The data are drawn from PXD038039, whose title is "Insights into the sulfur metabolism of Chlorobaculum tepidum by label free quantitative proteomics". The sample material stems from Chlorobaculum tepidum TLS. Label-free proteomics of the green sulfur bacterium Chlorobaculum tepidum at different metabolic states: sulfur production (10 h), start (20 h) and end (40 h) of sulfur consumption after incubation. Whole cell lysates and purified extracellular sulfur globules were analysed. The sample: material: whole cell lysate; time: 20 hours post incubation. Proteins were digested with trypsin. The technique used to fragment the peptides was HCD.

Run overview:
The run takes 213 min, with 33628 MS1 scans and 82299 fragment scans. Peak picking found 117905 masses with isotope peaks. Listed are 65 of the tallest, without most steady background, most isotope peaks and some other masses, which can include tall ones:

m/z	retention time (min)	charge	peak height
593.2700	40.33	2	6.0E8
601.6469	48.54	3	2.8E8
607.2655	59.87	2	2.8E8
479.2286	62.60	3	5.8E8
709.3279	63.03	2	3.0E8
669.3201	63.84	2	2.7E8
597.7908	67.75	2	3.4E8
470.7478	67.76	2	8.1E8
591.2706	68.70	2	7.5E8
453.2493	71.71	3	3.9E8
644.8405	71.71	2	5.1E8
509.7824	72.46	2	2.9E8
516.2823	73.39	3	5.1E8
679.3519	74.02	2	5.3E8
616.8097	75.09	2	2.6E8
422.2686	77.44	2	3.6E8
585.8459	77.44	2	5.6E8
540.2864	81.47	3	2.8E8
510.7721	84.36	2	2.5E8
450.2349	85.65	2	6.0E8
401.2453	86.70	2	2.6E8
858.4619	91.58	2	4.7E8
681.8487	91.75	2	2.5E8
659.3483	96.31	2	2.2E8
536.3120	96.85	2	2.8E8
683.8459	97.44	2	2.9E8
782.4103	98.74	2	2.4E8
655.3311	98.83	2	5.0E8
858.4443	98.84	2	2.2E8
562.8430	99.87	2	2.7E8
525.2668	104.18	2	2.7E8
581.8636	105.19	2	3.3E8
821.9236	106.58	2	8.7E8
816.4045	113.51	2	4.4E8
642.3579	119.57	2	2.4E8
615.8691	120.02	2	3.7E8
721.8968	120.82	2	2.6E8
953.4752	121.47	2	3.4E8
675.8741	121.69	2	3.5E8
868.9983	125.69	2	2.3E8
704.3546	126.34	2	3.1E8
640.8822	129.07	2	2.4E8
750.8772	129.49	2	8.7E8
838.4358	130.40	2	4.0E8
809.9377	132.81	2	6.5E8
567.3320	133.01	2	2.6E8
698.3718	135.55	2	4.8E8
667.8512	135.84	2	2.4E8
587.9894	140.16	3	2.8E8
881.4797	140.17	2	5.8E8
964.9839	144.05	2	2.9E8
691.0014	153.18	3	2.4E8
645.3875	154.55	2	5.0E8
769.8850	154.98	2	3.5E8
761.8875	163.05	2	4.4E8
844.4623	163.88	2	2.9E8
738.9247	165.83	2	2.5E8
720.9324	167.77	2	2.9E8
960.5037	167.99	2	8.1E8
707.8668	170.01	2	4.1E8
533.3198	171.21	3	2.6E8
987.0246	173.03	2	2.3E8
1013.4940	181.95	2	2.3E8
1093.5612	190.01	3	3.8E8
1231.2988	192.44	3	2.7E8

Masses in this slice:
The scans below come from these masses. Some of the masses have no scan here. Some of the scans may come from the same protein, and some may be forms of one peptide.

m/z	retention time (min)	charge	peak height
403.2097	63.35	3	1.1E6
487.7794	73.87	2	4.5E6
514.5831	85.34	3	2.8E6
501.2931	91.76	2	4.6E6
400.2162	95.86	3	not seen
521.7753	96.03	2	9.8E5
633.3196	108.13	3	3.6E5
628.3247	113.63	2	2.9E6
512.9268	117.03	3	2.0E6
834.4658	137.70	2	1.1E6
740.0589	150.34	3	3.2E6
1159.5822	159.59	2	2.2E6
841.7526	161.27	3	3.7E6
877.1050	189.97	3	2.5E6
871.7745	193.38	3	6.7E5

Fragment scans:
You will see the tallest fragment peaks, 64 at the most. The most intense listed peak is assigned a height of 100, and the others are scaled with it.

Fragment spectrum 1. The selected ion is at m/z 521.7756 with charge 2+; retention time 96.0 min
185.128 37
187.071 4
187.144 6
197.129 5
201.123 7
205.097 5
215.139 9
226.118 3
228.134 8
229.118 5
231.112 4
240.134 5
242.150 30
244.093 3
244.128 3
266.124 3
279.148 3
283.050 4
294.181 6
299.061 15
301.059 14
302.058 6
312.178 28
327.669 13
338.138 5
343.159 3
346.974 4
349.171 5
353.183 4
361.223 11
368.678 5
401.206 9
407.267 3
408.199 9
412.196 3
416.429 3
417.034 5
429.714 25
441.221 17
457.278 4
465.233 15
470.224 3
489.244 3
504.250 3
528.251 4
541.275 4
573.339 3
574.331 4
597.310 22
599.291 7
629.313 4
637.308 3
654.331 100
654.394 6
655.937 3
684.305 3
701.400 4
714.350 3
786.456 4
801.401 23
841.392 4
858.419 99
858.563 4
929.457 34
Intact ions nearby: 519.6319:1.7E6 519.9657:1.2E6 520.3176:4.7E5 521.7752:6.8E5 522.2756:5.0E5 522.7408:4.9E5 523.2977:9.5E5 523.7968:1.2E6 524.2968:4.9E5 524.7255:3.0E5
Suggested sequence: LAGFGGVEHR, probability 0.99
Source protein: UDP-N-acetylmuramoylalanine--D-glutamate ligase (murD, Q8KGD2)
Peak identities: 185.13 -> b(2) | 201.12 -> VE-CO internal | 205.10 -> GF internal | 229.12 -> VE internal | 242.15 -> b(3) | 312.18 -> y(2) | 327.67 -> y(6)++ | 343.16 -> GGVE internal | 401.21 -> y(7)++ | 429.71 -> y(8)++ | 441.22 -> y(3) | 465.23 -> y(9)++ | 597.31 -> y(5) | 637.31 -> y(6)-NH3 | 654.33 -> y(6) | 801.40 -> y(7) | 841.39 -> y(8)-NH3 | 858.42 -> y(8) | 929.46 -> y(9)

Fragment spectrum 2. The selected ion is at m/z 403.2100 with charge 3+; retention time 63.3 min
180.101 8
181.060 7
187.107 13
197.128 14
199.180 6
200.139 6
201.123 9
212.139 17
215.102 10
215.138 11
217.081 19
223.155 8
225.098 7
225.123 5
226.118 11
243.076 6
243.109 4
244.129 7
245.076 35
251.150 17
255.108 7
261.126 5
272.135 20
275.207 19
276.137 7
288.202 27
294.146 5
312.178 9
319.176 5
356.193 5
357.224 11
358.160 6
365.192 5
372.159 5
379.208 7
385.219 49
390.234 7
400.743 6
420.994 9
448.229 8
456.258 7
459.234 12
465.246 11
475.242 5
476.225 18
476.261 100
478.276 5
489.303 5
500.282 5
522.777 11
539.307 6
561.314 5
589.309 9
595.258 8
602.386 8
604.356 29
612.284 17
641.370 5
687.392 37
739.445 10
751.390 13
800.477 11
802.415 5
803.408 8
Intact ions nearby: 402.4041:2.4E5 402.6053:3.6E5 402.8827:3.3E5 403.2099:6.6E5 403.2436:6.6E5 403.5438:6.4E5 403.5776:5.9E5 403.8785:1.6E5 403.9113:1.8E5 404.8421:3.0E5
Suggested sequence: VDEIM(ox)KPGFR, probability 0.99
Source protein: UDP-N-acetylmuramoylalanine--D-glutamate ligase (murD, Q8KGD2)
Peak identities: 187.11 -> a(2) | 215.10 -> b(2) | 358.16 -> DEI internal | 379.21 -> y(3) | 459.23 -> y(4)-NH3 | 476.26 -> y(4) | 604.36 -> y(5) | 687.39 -> y(6)-CH4SO | 751.39 -> y(6) | 800.48 -> y(7)-CH4SO
Probably co-isolated: IQNIHLVDKK/3 at m/z 403.24, with 275.21 -> y(2) | 356.19 -> b(3) | 390.23 -> y(3) | 489.30 -> y(4) | 602.39 -> y(5) | 739.45 -> y(6)

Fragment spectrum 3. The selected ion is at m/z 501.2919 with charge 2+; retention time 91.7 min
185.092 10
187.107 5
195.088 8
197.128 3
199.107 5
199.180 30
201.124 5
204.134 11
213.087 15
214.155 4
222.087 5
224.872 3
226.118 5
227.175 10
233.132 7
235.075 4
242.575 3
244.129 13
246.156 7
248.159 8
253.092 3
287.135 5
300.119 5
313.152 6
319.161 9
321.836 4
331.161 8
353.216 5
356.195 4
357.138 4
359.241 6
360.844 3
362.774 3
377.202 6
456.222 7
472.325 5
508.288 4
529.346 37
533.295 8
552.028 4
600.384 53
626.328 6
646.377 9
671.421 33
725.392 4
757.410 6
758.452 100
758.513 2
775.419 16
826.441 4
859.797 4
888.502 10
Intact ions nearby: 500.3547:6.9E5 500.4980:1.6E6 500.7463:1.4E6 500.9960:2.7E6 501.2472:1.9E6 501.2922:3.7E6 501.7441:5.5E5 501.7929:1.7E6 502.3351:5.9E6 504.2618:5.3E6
Suggested sequence: SGVSAAGLLAR, probability 0.99
Source protein: UDP-N-acetylmuramoylalanine--D-glutamate ligase (murD, Q8KGD2)
Peak identities: 187.11 -> VS internal | 199.18 -> LL-CO internal | 226.12 -> b(3)-H2O | 227.18 -> LL internal | 244.13 -> b(3) | 246.16 -> y(2) | 287.14 -> SAAG internal | 313.15 -> b(4)-H2O | 331.16 -> b(4) | 359.24 -> y(3) | 472.33 -> y(4) | 529.35 -> y(5) | 600.38 -> y(6) | 671.42 -> y(7) | 758.45 -> y(8)

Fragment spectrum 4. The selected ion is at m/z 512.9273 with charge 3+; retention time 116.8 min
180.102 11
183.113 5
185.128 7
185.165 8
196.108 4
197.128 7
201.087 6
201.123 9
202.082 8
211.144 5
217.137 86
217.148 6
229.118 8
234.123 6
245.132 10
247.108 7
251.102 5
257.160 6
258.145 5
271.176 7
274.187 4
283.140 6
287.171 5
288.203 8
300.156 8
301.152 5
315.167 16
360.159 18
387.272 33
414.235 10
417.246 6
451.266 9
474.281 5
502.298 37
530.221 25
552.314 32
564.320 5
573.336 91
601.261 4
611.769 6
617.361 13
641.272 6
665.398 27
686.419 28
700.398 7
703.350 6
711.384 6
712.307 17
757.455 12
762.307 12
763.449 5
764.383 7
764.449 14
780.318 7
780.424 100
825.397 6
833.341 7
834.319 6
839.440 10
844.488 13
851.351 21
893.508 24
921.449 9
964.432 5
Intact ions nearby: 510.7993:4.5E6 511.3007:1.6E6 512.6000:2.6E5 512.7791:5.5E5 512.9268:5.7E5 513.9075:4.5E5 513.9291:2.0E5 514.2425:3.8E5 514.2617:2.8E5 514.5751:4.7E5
Suggested sequence: DKGNDYSAIADLVR, probability 0.99
Source protein: UDP-N-acetylmuramoylalanine--D-glutamate ligase (murD, Q8KGD2)
Peak identities: 257.16 -> y(2)-NH3 | 274.19 -> y(2) | 283.14 -> b(3)-H2O | 287.17 -> y(5)++ | 300.16 -> IAD internal | 301.15 -> b(3) | 387.27 -> y(3) | 414.24 -> y(8)-NH3++ | 502.30 -> y(4) | 530.22 -> b(5) | 573.34 -> y(5) | 686.42 -> y(6) | 757.46 -> y(7) | 762.31 -> b(7)-H2O | 780.32 -> b(7) | 833.34 -> b(8)-H2O | 834.32 -> b(8)-NH3 | 844.49 -> y(8) | 851.35 -> b(8) | 964.43 -> b(9)
Probably co-isolated: MLDITYIR/2 at m/z 512.78, with 245.13 -> b(2) | 288.20 -> y(2) | 360.16 -> b(3) | 451.27 -> y(3) | 552.31 -> y(4) | 665.40 -> y(5) | 780.42 -> y(6) | 893.51 -> y(7)

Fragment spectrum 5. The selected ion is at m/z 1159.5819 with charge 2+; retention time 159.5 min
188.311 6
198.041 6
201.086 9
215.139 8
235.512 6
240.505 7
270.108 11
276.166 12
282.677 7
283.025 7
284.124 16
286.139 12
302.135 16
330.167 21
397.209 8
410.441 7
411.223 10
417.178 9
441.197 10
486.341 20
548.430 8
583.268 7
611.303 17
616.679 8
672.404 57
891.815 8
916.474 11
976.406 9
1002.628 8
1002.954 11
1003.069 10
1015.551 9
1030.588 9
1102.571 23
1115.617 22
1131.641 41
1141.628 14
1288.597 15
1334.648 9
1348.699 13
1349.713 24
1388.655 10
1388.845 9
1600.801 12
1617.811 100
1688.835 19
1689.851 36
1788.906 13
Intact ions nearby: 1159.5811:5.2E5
Suggested sequence: AETLDVAPGDFVSVEDGEIVVR isolated at M+1, probability 0.90
Source protein: UDP-N-acetylmuramoylalanine--D-glutamate ligase (murD, Q8KGD2)
Peak identities: 201.09 -> b(2) | 215.14 -> TL internal | 270.11 -> PGD internal | 284.12 -> b(3)-H2O | 286.14 -> DVA internal | 302.14 -> b(3) | 330.17 -> TLD internal | 397.21 -> b(4)-H2O | 417.18 -> PGDF internal | 486.34 -> y(4) | 611.30 -> b(6)-H2O | 672.40 -> y(6) | 916.47 -> y(8) | 1015.55 -> y(9) | 1102.57 -> y(10) | 1348.70 -> y(12) | 1349.71 -> y(12) isotope | 1600.80 -> y(15)-NH3 | 1617.81 -> y(15) | 1688.84 -> y(16) | 1689.85 -> y(16) isotope

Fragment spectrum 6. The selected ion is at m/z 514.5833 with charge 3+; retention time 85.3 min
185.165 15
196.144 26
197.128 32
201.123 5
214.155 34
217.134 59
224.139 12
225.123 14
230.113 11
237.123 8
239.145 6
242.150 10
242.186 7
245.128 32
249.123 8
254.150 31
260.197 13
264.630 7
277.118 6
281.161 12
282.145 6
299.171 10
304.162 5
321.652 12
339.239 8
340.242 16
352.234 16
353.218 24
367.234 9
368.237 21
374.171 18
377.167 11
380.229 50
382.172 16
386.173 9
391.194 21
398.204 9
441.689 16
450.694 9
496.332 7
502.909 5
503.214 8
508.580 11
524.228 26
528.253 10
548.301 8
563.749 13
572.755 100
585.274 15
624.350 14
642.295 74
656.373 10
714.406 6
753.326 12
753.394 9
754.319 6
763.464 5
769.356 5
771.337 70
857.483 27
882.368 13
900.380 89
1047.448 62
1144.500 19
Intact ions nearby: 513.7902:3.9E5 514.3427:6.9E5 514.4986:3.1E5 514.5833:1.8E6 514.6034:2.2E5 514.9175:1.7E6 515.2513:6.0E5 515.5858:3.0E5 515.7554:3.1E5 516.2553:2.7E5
Suggested sequence: QLGVPFEEGGHSER, probability 0.99
Source protein: UDP-N-acetylmuramoylalanine--D-glutamate ligase (murD, Q8KGD2)
Peak identities: 197.13 -> VP internal | 214.16 -> a(2) | 217.13 -> PF-CO internal | 224.14 -> b(2)-H2O | 225.12 -> b(2)-NH3 | 242.15 -> b(2) | 245.13 -> PF internal | 249.12 -> FE-CO internal | 254.15 -> GVP internal | 264.63 -> y(4)++ | 277.12 -> FE internal | 281.16 -> b(3)-H2O | 282.15 -> b(3)-NH3 | 299.17 -> b(3) | 304.16 -> y(2) | 321.65 -> y(6)++ | 367.23 -> LGVP internal | 374.17 -> y(3)-NH3 | 377.17 -> y(7)-H2O++ | 380.23 -> b(4)-H2O | 386.17 -> y(7)++ | 391.19 -> y(3) | 441.69 -> y(8)-H2O++ | 450.69 -> y(8)++ | 503.21 -> PFEE internal | 508.58 -> precursor-H2O+++ | 524.23 -> y(9)++ | 528.25 -> y(4) | 563.75 -> y(10)-H2O++ | 572.76 -> y(10)++ | 585.27 -> y(5) | 624.35 -> b(6)-H2O | 642.30 -> y(6) | 753.33 -> y(7)-H2O | 753.39 -> b(7)-H2O | 754.32 -> y(7)-NH3 | 771.34 -> y(7) | 882.37 -> y(8)-H2O | 900.38 -> y(8) | 1047.45 -> y(9) | 1144.50 -> y(10)

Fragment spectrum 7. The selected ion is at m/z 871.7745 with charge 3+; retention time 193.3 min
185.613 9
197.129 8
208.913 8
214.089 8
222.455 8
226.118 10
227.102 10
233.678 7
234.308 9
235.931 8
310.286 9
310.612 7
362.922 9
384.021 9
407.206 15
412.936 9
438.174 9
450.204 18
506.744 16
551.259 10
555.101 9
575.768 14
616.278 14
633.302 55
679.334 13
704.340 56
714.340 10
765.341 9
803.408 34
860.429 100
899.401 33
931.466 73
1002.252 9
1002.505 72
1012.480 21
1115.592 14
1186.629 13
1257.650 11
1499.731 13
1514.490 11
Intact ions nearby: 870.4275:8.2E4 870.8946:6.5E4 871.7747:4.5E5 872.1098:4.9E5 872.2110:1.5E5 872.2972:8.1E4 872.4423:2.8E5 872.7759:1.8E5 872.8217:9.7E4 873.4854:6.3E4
Suggested sequence: GEHNLYNALSSVAAALAAGVAPETMR, probability 0.99
Source protein: UDP-N-acetylmuramoylalanine--D-glutamate ligase (murD, Q8KGD2)
Peak identities: 227.10 -> PE internal | 407.21 -> y(3) | 438.17 -> b(4) | 450.20 -> b(8)++ | 506.74 -> b(9)++ | 551.26 -> b(5) | 616.28 -> y(5)-NH3 | 633.30 -> y(5) | 704.34 -> y(6) | 803.41 -> y(7) | 860.43 -> y(8) | 899.40 -> b(8) | 931.47 -> y(9) | 1002.51 -> y(10) | 1012.48 -> b(9) | 1115.59 -> y(11) | 1186.63 -> y(12) | 1257.65 -> y(13)

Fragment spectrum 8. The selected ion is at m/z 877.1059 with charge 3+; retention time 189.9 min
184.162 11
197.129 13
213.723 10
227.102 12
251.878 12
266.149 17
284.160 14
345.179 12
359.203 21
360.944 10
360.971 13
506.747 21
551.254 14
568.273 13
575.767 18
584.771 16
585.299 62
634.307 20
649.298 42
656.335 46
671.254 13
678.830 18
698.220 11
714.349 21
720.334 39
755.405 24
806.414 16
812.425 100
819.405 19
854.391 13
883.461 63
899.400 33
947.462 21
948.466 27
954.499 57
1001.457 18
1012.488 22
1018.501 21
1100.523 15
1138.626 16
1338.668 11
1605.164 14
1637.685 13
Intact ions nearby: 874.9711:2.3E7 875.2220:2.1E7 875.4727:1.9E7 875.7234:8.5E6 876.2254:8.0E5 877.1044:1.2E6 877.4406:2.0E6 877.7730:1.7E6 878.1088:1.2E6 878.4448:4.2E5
Against scan 7, this peptide measures about 15.99 Da heavier. Shared peaks include scan 7's b(5), b(8), b(9) and b(9)++. Moved by the same mass: scan 7's y(5) to 649.30, y(6) to 720.33, y(7) to 819.41, y(9) to 947.46, y(10) to 1018.50.
Suggested sequence: GEHNLYNALSSVAAALAAGVAPETM(ox)R, probability 0.90
Source protein: UDP-N-acetylmuramoylalanine--D-glutamate ligase (murD, Q8KGD2)
Peak identities: 345.18 -> SSVA internal | 359.20 -> y(3)-CH4SO | 506.75 -> b(9)++ | 551.25 -> b(5) | 584.77 -> b(11)-H2O++ | 585.30 -> y(5)-CH4SO | 634.31 -> b(12)-H2O++ | 649.30 -> y(5) | 656.34 -> y(6)-CH4SO | 678.83 -> b(13)++ | 714.35 -> b(14)++ | 720.33 -> y(6) | 755.41 -> y(7)-CH4SO | 806.41 -> b(16)++ | 812.43 -> y(8)-CH4SO | 819.41 -> y(7) | 883.46 -> y(9)-CH4SO | 899.40 -> b(8) | 947.46 -> y(9) | 954.50 -> y(10)-CH4SO | 1012.49 -> b(9) | 1018.50 -> y(10) | 1138.63 -> y(12)-CH4SO

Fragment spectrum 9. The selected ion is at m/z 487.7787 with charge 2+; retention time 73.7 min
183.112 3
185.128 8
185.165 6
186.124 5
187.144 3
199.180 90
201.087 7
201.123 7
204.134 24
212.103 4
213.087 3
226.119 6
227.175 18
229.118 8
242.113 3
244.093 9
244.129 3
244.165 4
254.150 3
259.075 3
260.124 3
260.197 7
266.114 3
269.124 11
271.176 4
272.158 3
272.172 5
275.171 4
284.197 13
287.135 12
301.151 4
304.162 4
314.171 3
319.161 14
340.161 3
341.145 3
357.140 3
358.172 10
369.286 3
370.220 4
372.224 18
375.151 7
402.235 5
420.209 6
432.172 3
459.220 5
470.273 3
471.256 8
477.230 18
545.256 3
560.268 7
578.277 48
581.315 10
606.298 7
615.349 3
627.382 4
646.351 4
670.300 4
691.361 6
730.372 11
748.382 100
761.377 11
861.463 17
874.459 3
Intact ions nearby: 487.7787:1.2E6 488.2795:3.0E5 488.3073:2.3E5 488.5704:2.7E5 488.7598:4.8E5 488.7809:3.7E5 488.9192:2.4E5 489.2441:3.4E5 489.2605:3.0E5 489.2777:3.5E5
Suggested sequence: IIGITGTDGK, probability 0.99
Source protein: UDP-N-acetylmuramoylalanine--D-glutamate ligase (murD, Q8KGD2)
Peak identities: 186.12 -> y(2)-H2O | 199.18 -> a(2) | 204.13 -> y(2) | 227.18 -> b(2) | 242.11 -> TGT-H2O internal | 254.15 -> GIT-H2O internal | 260.12 -> TGT internal | 272.16 -> GIT internal | 284.20 -> b(3) | 301.15 -> y(3)-H2O | 319.16 -> y(3) | 375.15 -> TGTD internal | 420.21 -> y(4) | 459.22 -> y(5)-H2O | 477.23 -> y(5) | 560.27 -> y(6)-H2O | 578.28 -> y(6) | 691.36 -> y(7) | 730.37 -> y(8)-H2O | 748.38 -> y(8) | 861.46 -> y(9)

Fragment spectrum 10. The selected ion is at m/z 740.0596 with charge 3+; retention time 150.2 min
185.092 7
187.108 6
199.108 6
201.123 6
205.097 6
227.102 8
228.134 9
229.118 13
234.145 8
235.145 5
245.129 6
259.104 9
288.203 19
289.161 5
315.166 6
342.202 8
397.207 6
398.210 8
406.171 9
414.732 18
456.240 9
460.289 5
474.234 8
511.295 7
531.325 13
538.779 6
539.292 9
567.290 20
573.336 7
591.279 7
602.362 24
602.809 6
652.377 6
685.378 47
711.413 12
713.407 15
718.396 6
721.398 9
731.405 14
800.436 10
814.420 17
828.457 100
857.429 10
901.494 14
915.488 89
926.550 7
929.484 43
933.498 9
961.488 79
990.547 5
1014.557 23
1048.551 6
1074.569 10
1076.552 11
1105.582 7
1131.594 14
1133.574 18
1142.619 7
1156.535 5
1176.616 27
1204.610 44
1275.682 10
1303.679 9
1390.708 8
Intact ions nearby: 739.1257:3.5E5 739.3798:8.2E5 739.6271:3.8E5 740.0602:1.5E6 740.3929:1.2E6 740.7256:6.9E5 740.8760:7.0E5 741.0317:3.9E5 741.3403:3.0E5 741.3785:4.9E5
Suggested sequence: AGARPFLSEFGAVSPEAAATLR, probability 0.99
Source protein: UDP-N-acetylmuramoylalanine--D-glutamate ligase (murD, Q8KGD2)
Peak identities: 185.09 -> SP internal | 187.11 -> VS internal | 199.11 -> PE-CO internal | 201.12 -> LS internal | 205.10 -> FG internal | 227.10 -> PE internal | 228.13 -> GAV internal | 245.13 -> PF internal | 288.20 -> y(2) | 315.17 -> GAVS internal | 414.73 -> y(8)++ | 456.24 -> b(9)-H2O++ | 460.29 -> y(4) | 531.33 -> y(5) | 538.78 -> b(10)++ | 567.29 -> b(11)++ | 602.36 -> y(6) | 602.81 -> b(12)++ | 713.41 -> b(7) | 731.41 -> y(7) | 800.44 -> b(8) | 828.46 -> y(8) | 901.49 -> a(9) | 915.49 -> y(9) | 929.48 -> b(9) | 1014.56 -> y(10) | 1048.55 -> a(10) | 1076.55 -> b(10) | 1105.58 -> a(11) | 1133.57 -> b(11) | 1142.62 -> y(12) | 1176.62 -> a(12) | 1204.61 -> b(12) | 1275.68 -> a(13) | 1303.68 -> b(13) | 1390.71 -> b(14)

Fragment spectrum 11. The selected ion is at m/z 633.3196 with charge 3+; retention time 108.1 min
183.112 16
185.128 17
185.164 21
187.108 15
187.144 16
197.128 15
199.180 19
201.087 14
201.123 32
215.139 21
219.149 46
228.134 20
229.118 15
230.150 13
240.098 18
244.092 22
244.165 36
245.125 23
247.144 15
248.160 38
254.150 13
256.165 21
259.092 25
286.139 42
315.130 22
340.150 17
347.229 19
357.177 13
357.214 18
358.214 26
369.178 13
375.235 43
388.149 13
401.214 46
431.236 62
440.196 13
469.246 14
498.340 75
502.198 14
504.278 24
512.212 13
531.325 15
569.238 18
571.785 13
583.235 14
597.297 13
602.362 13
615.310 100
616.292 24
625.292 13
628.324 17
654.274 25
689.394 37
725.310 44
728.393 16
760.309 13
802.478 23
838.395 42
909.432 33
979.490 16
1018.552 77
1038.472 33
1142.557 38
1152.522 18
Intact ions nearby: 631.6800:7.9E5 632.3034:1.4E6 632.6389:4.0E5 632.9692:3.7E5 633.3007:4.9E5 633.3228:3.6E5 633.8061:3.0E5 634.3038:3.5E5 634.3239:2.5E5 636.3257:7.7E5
Suggested sequence: QGAGDTLIYNHDDPILR, probability 0.90
Source protein: UDP-N-acetylmuramoylalanine--D-glutamate ligase (murD, Q8KGD2)
Peak identities: 240.10 -> b(3)-NH3 | 498.34 -> y(4) | 512.21 -> b(6)-H2O | 571.79 -> y(9)++ | 625.29 -> b(7)-H2O | 628.32 -> y(10)++ | 728.39 -> y(6) | 979.49 -> y(8) | 1142.56 -> y(9)

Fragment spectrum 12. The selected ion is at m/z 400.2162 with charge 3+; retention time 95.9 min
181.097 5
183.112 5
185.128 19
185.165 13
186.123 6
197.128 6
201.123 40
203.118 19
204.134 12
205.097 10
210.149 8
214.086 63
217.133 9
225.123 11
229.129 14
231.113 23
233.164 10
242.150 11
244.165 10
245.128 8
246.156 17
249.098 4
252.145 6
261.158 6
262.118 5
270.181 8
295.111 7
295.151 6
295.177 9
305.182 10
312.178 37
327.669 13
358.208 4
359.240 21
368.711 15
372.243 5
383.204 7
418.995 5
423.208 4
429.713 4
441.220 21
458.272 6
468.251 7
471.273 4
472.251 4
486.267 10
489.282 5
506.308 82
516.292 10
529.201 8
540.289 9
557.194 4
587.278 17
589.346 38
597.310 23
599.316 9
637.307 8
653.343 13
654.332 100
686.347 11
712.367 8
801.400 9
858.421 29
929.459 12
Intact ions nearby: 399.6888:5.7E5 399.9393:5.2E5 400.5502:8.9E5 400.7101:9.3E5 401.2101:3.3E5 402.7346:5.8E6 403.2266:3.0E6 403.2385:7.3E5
Compared with scan 1, the neutral mass is about 156.09 Da heavier. The peaks in common include that scan's y(3), y(5), y(6), y(6)++, y(7), y(8), y(8)++ and y(9).
Suggested sequence: GVLAGFGGVEHR, probability 0.99
Source protein: UDP-N-acetylmuramoylalanine--D-glutamate ligase (murD, Q8KGD2)
Peak identities: 242.15 -> LAG internal | 262.12 -> GFG internal | 270.18 -> b(3) | 295.15 -> y(2)-NH3 | 312.18 -> y(2) | 327.67 -> y(6)++ | 423.21 -> y(3)-H2O | 429.71 -> y(8)++ | 441.22 -> y(3) | 540.29 -> y(4) | 597.31 -> y(5) | 637.31 -> y(6)-NH3 | 654.33 -> y(6) | 801.40 -> y(7) | 858.42 -> y(8) | 929.46 -> y(9)

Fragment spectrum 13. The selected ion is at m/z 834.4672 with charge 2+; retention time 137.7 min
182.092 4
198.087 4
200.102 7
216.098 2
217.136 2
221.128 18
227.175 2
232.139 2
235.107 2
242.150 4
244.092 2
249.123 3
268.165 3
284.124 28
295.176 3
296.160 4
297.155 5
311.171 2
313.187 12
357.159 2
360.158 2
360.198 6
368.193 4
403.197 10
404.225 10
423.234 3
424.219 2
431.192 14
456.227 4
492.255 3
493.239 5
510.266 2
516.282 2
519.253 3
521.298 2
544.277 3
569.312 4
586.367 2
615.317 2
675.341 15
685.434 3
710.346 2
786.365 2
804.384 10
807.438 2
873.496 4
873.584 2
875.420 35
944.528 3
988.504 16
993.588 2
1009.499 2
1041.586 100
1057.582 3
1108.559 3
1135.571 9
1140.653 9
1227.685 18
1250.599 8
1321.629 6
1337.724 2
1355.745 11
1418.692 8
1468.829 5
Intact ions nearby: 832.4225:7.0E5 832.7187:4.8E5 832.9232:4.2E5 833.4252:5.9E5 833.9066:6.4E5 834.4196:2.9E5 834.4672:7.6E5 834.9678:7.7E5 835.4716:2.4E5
Suggested sequence: QALQSVPAGMVLIAGGR, probability 0.99
Source protein: UDP-N-acetylmuramoylalanine--D-glutamate ligase (murD, Q8KGD2)
Peak identities: 182.09 -> b(2)-H2O | 198.09 -> QS-H2O internal | 200.10 -> b(2) | 216.10 -> QS internal | 227.18 -> LI internal | 232.14 -> y(2) | 242.15 -> LQ internal | 268.17 -> VPA internal | 295.18 -> b(3)-H2O | 296.16 -> b(3)-NH3 | 313.19 -> b(3) | 357.16 -> PAGM internal | 360.20 -> y(4) | 423.23 -> b(4)-H2O | 424.22 -> b(4)-NH3 | 456.23 -> PAGMV internal | 510.27 -> b(5)-H2O | 521.30 -> y(11)++ | 569.31 -> PAGMVL internal | 586.37 -> y(6) | 685.43 -> y(7) | 873.50 -> y(9) | 944.53 -> y(10) | 1041.59 -> y(11) | 1140.65 -> y(12) | 1227.69 -> y(13) | 1337.72 -> y(14)-H2O | 1355.75 -> y(14) | 1468.83 -> y(15)

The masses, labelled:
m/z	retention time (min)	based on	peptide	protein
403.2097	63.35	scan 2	VDEIM(ox)KPGFR	murD
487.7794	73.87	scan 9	IIGITGTDGK	murD
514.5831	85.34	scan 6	QLGVPFEEGGHSER	murD
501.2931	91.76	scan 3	SGVSAAGLLAR	murD
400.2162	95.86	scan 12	GVLAGFGGVEHR	murD
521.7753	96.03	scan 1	LAGFGGVEHR	murD
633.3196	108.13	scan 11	QGAGDTLIYNHDDPILR	murD
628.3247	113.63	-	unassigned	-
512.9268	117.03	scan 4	DKGNDYSAIADLVR	murD
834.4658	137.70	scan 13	QALQSVPAGMVLIAGGR	murD
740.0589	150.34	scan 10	AGARPFLSEFGAVSPEAAATLR	murD
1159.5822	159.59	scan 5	AETLDVAPGDFVSVEDGEIVVR isolated at M+1	murD
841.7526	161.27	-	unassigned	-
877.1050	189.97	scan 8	GEHNLYNALSSVAAALAAGVAPETM(ox)R	murD
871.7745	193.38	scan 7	GEHNLYNALSSVAAALAAGVAPETMR	murD

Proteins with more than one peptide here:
- Scans 1, 2, 3, 4, 5, 6, 7, 8, 9, 10, 11, 12 and 13: 12 peptides of UDP-N-acetylmuramoylalanine--D-glutamate ligase (murD, Q8KGD2). These scans cover residues 19-65, 110-119, 215-231, 251-272, 283-330 and 356-386 of its 465 residues.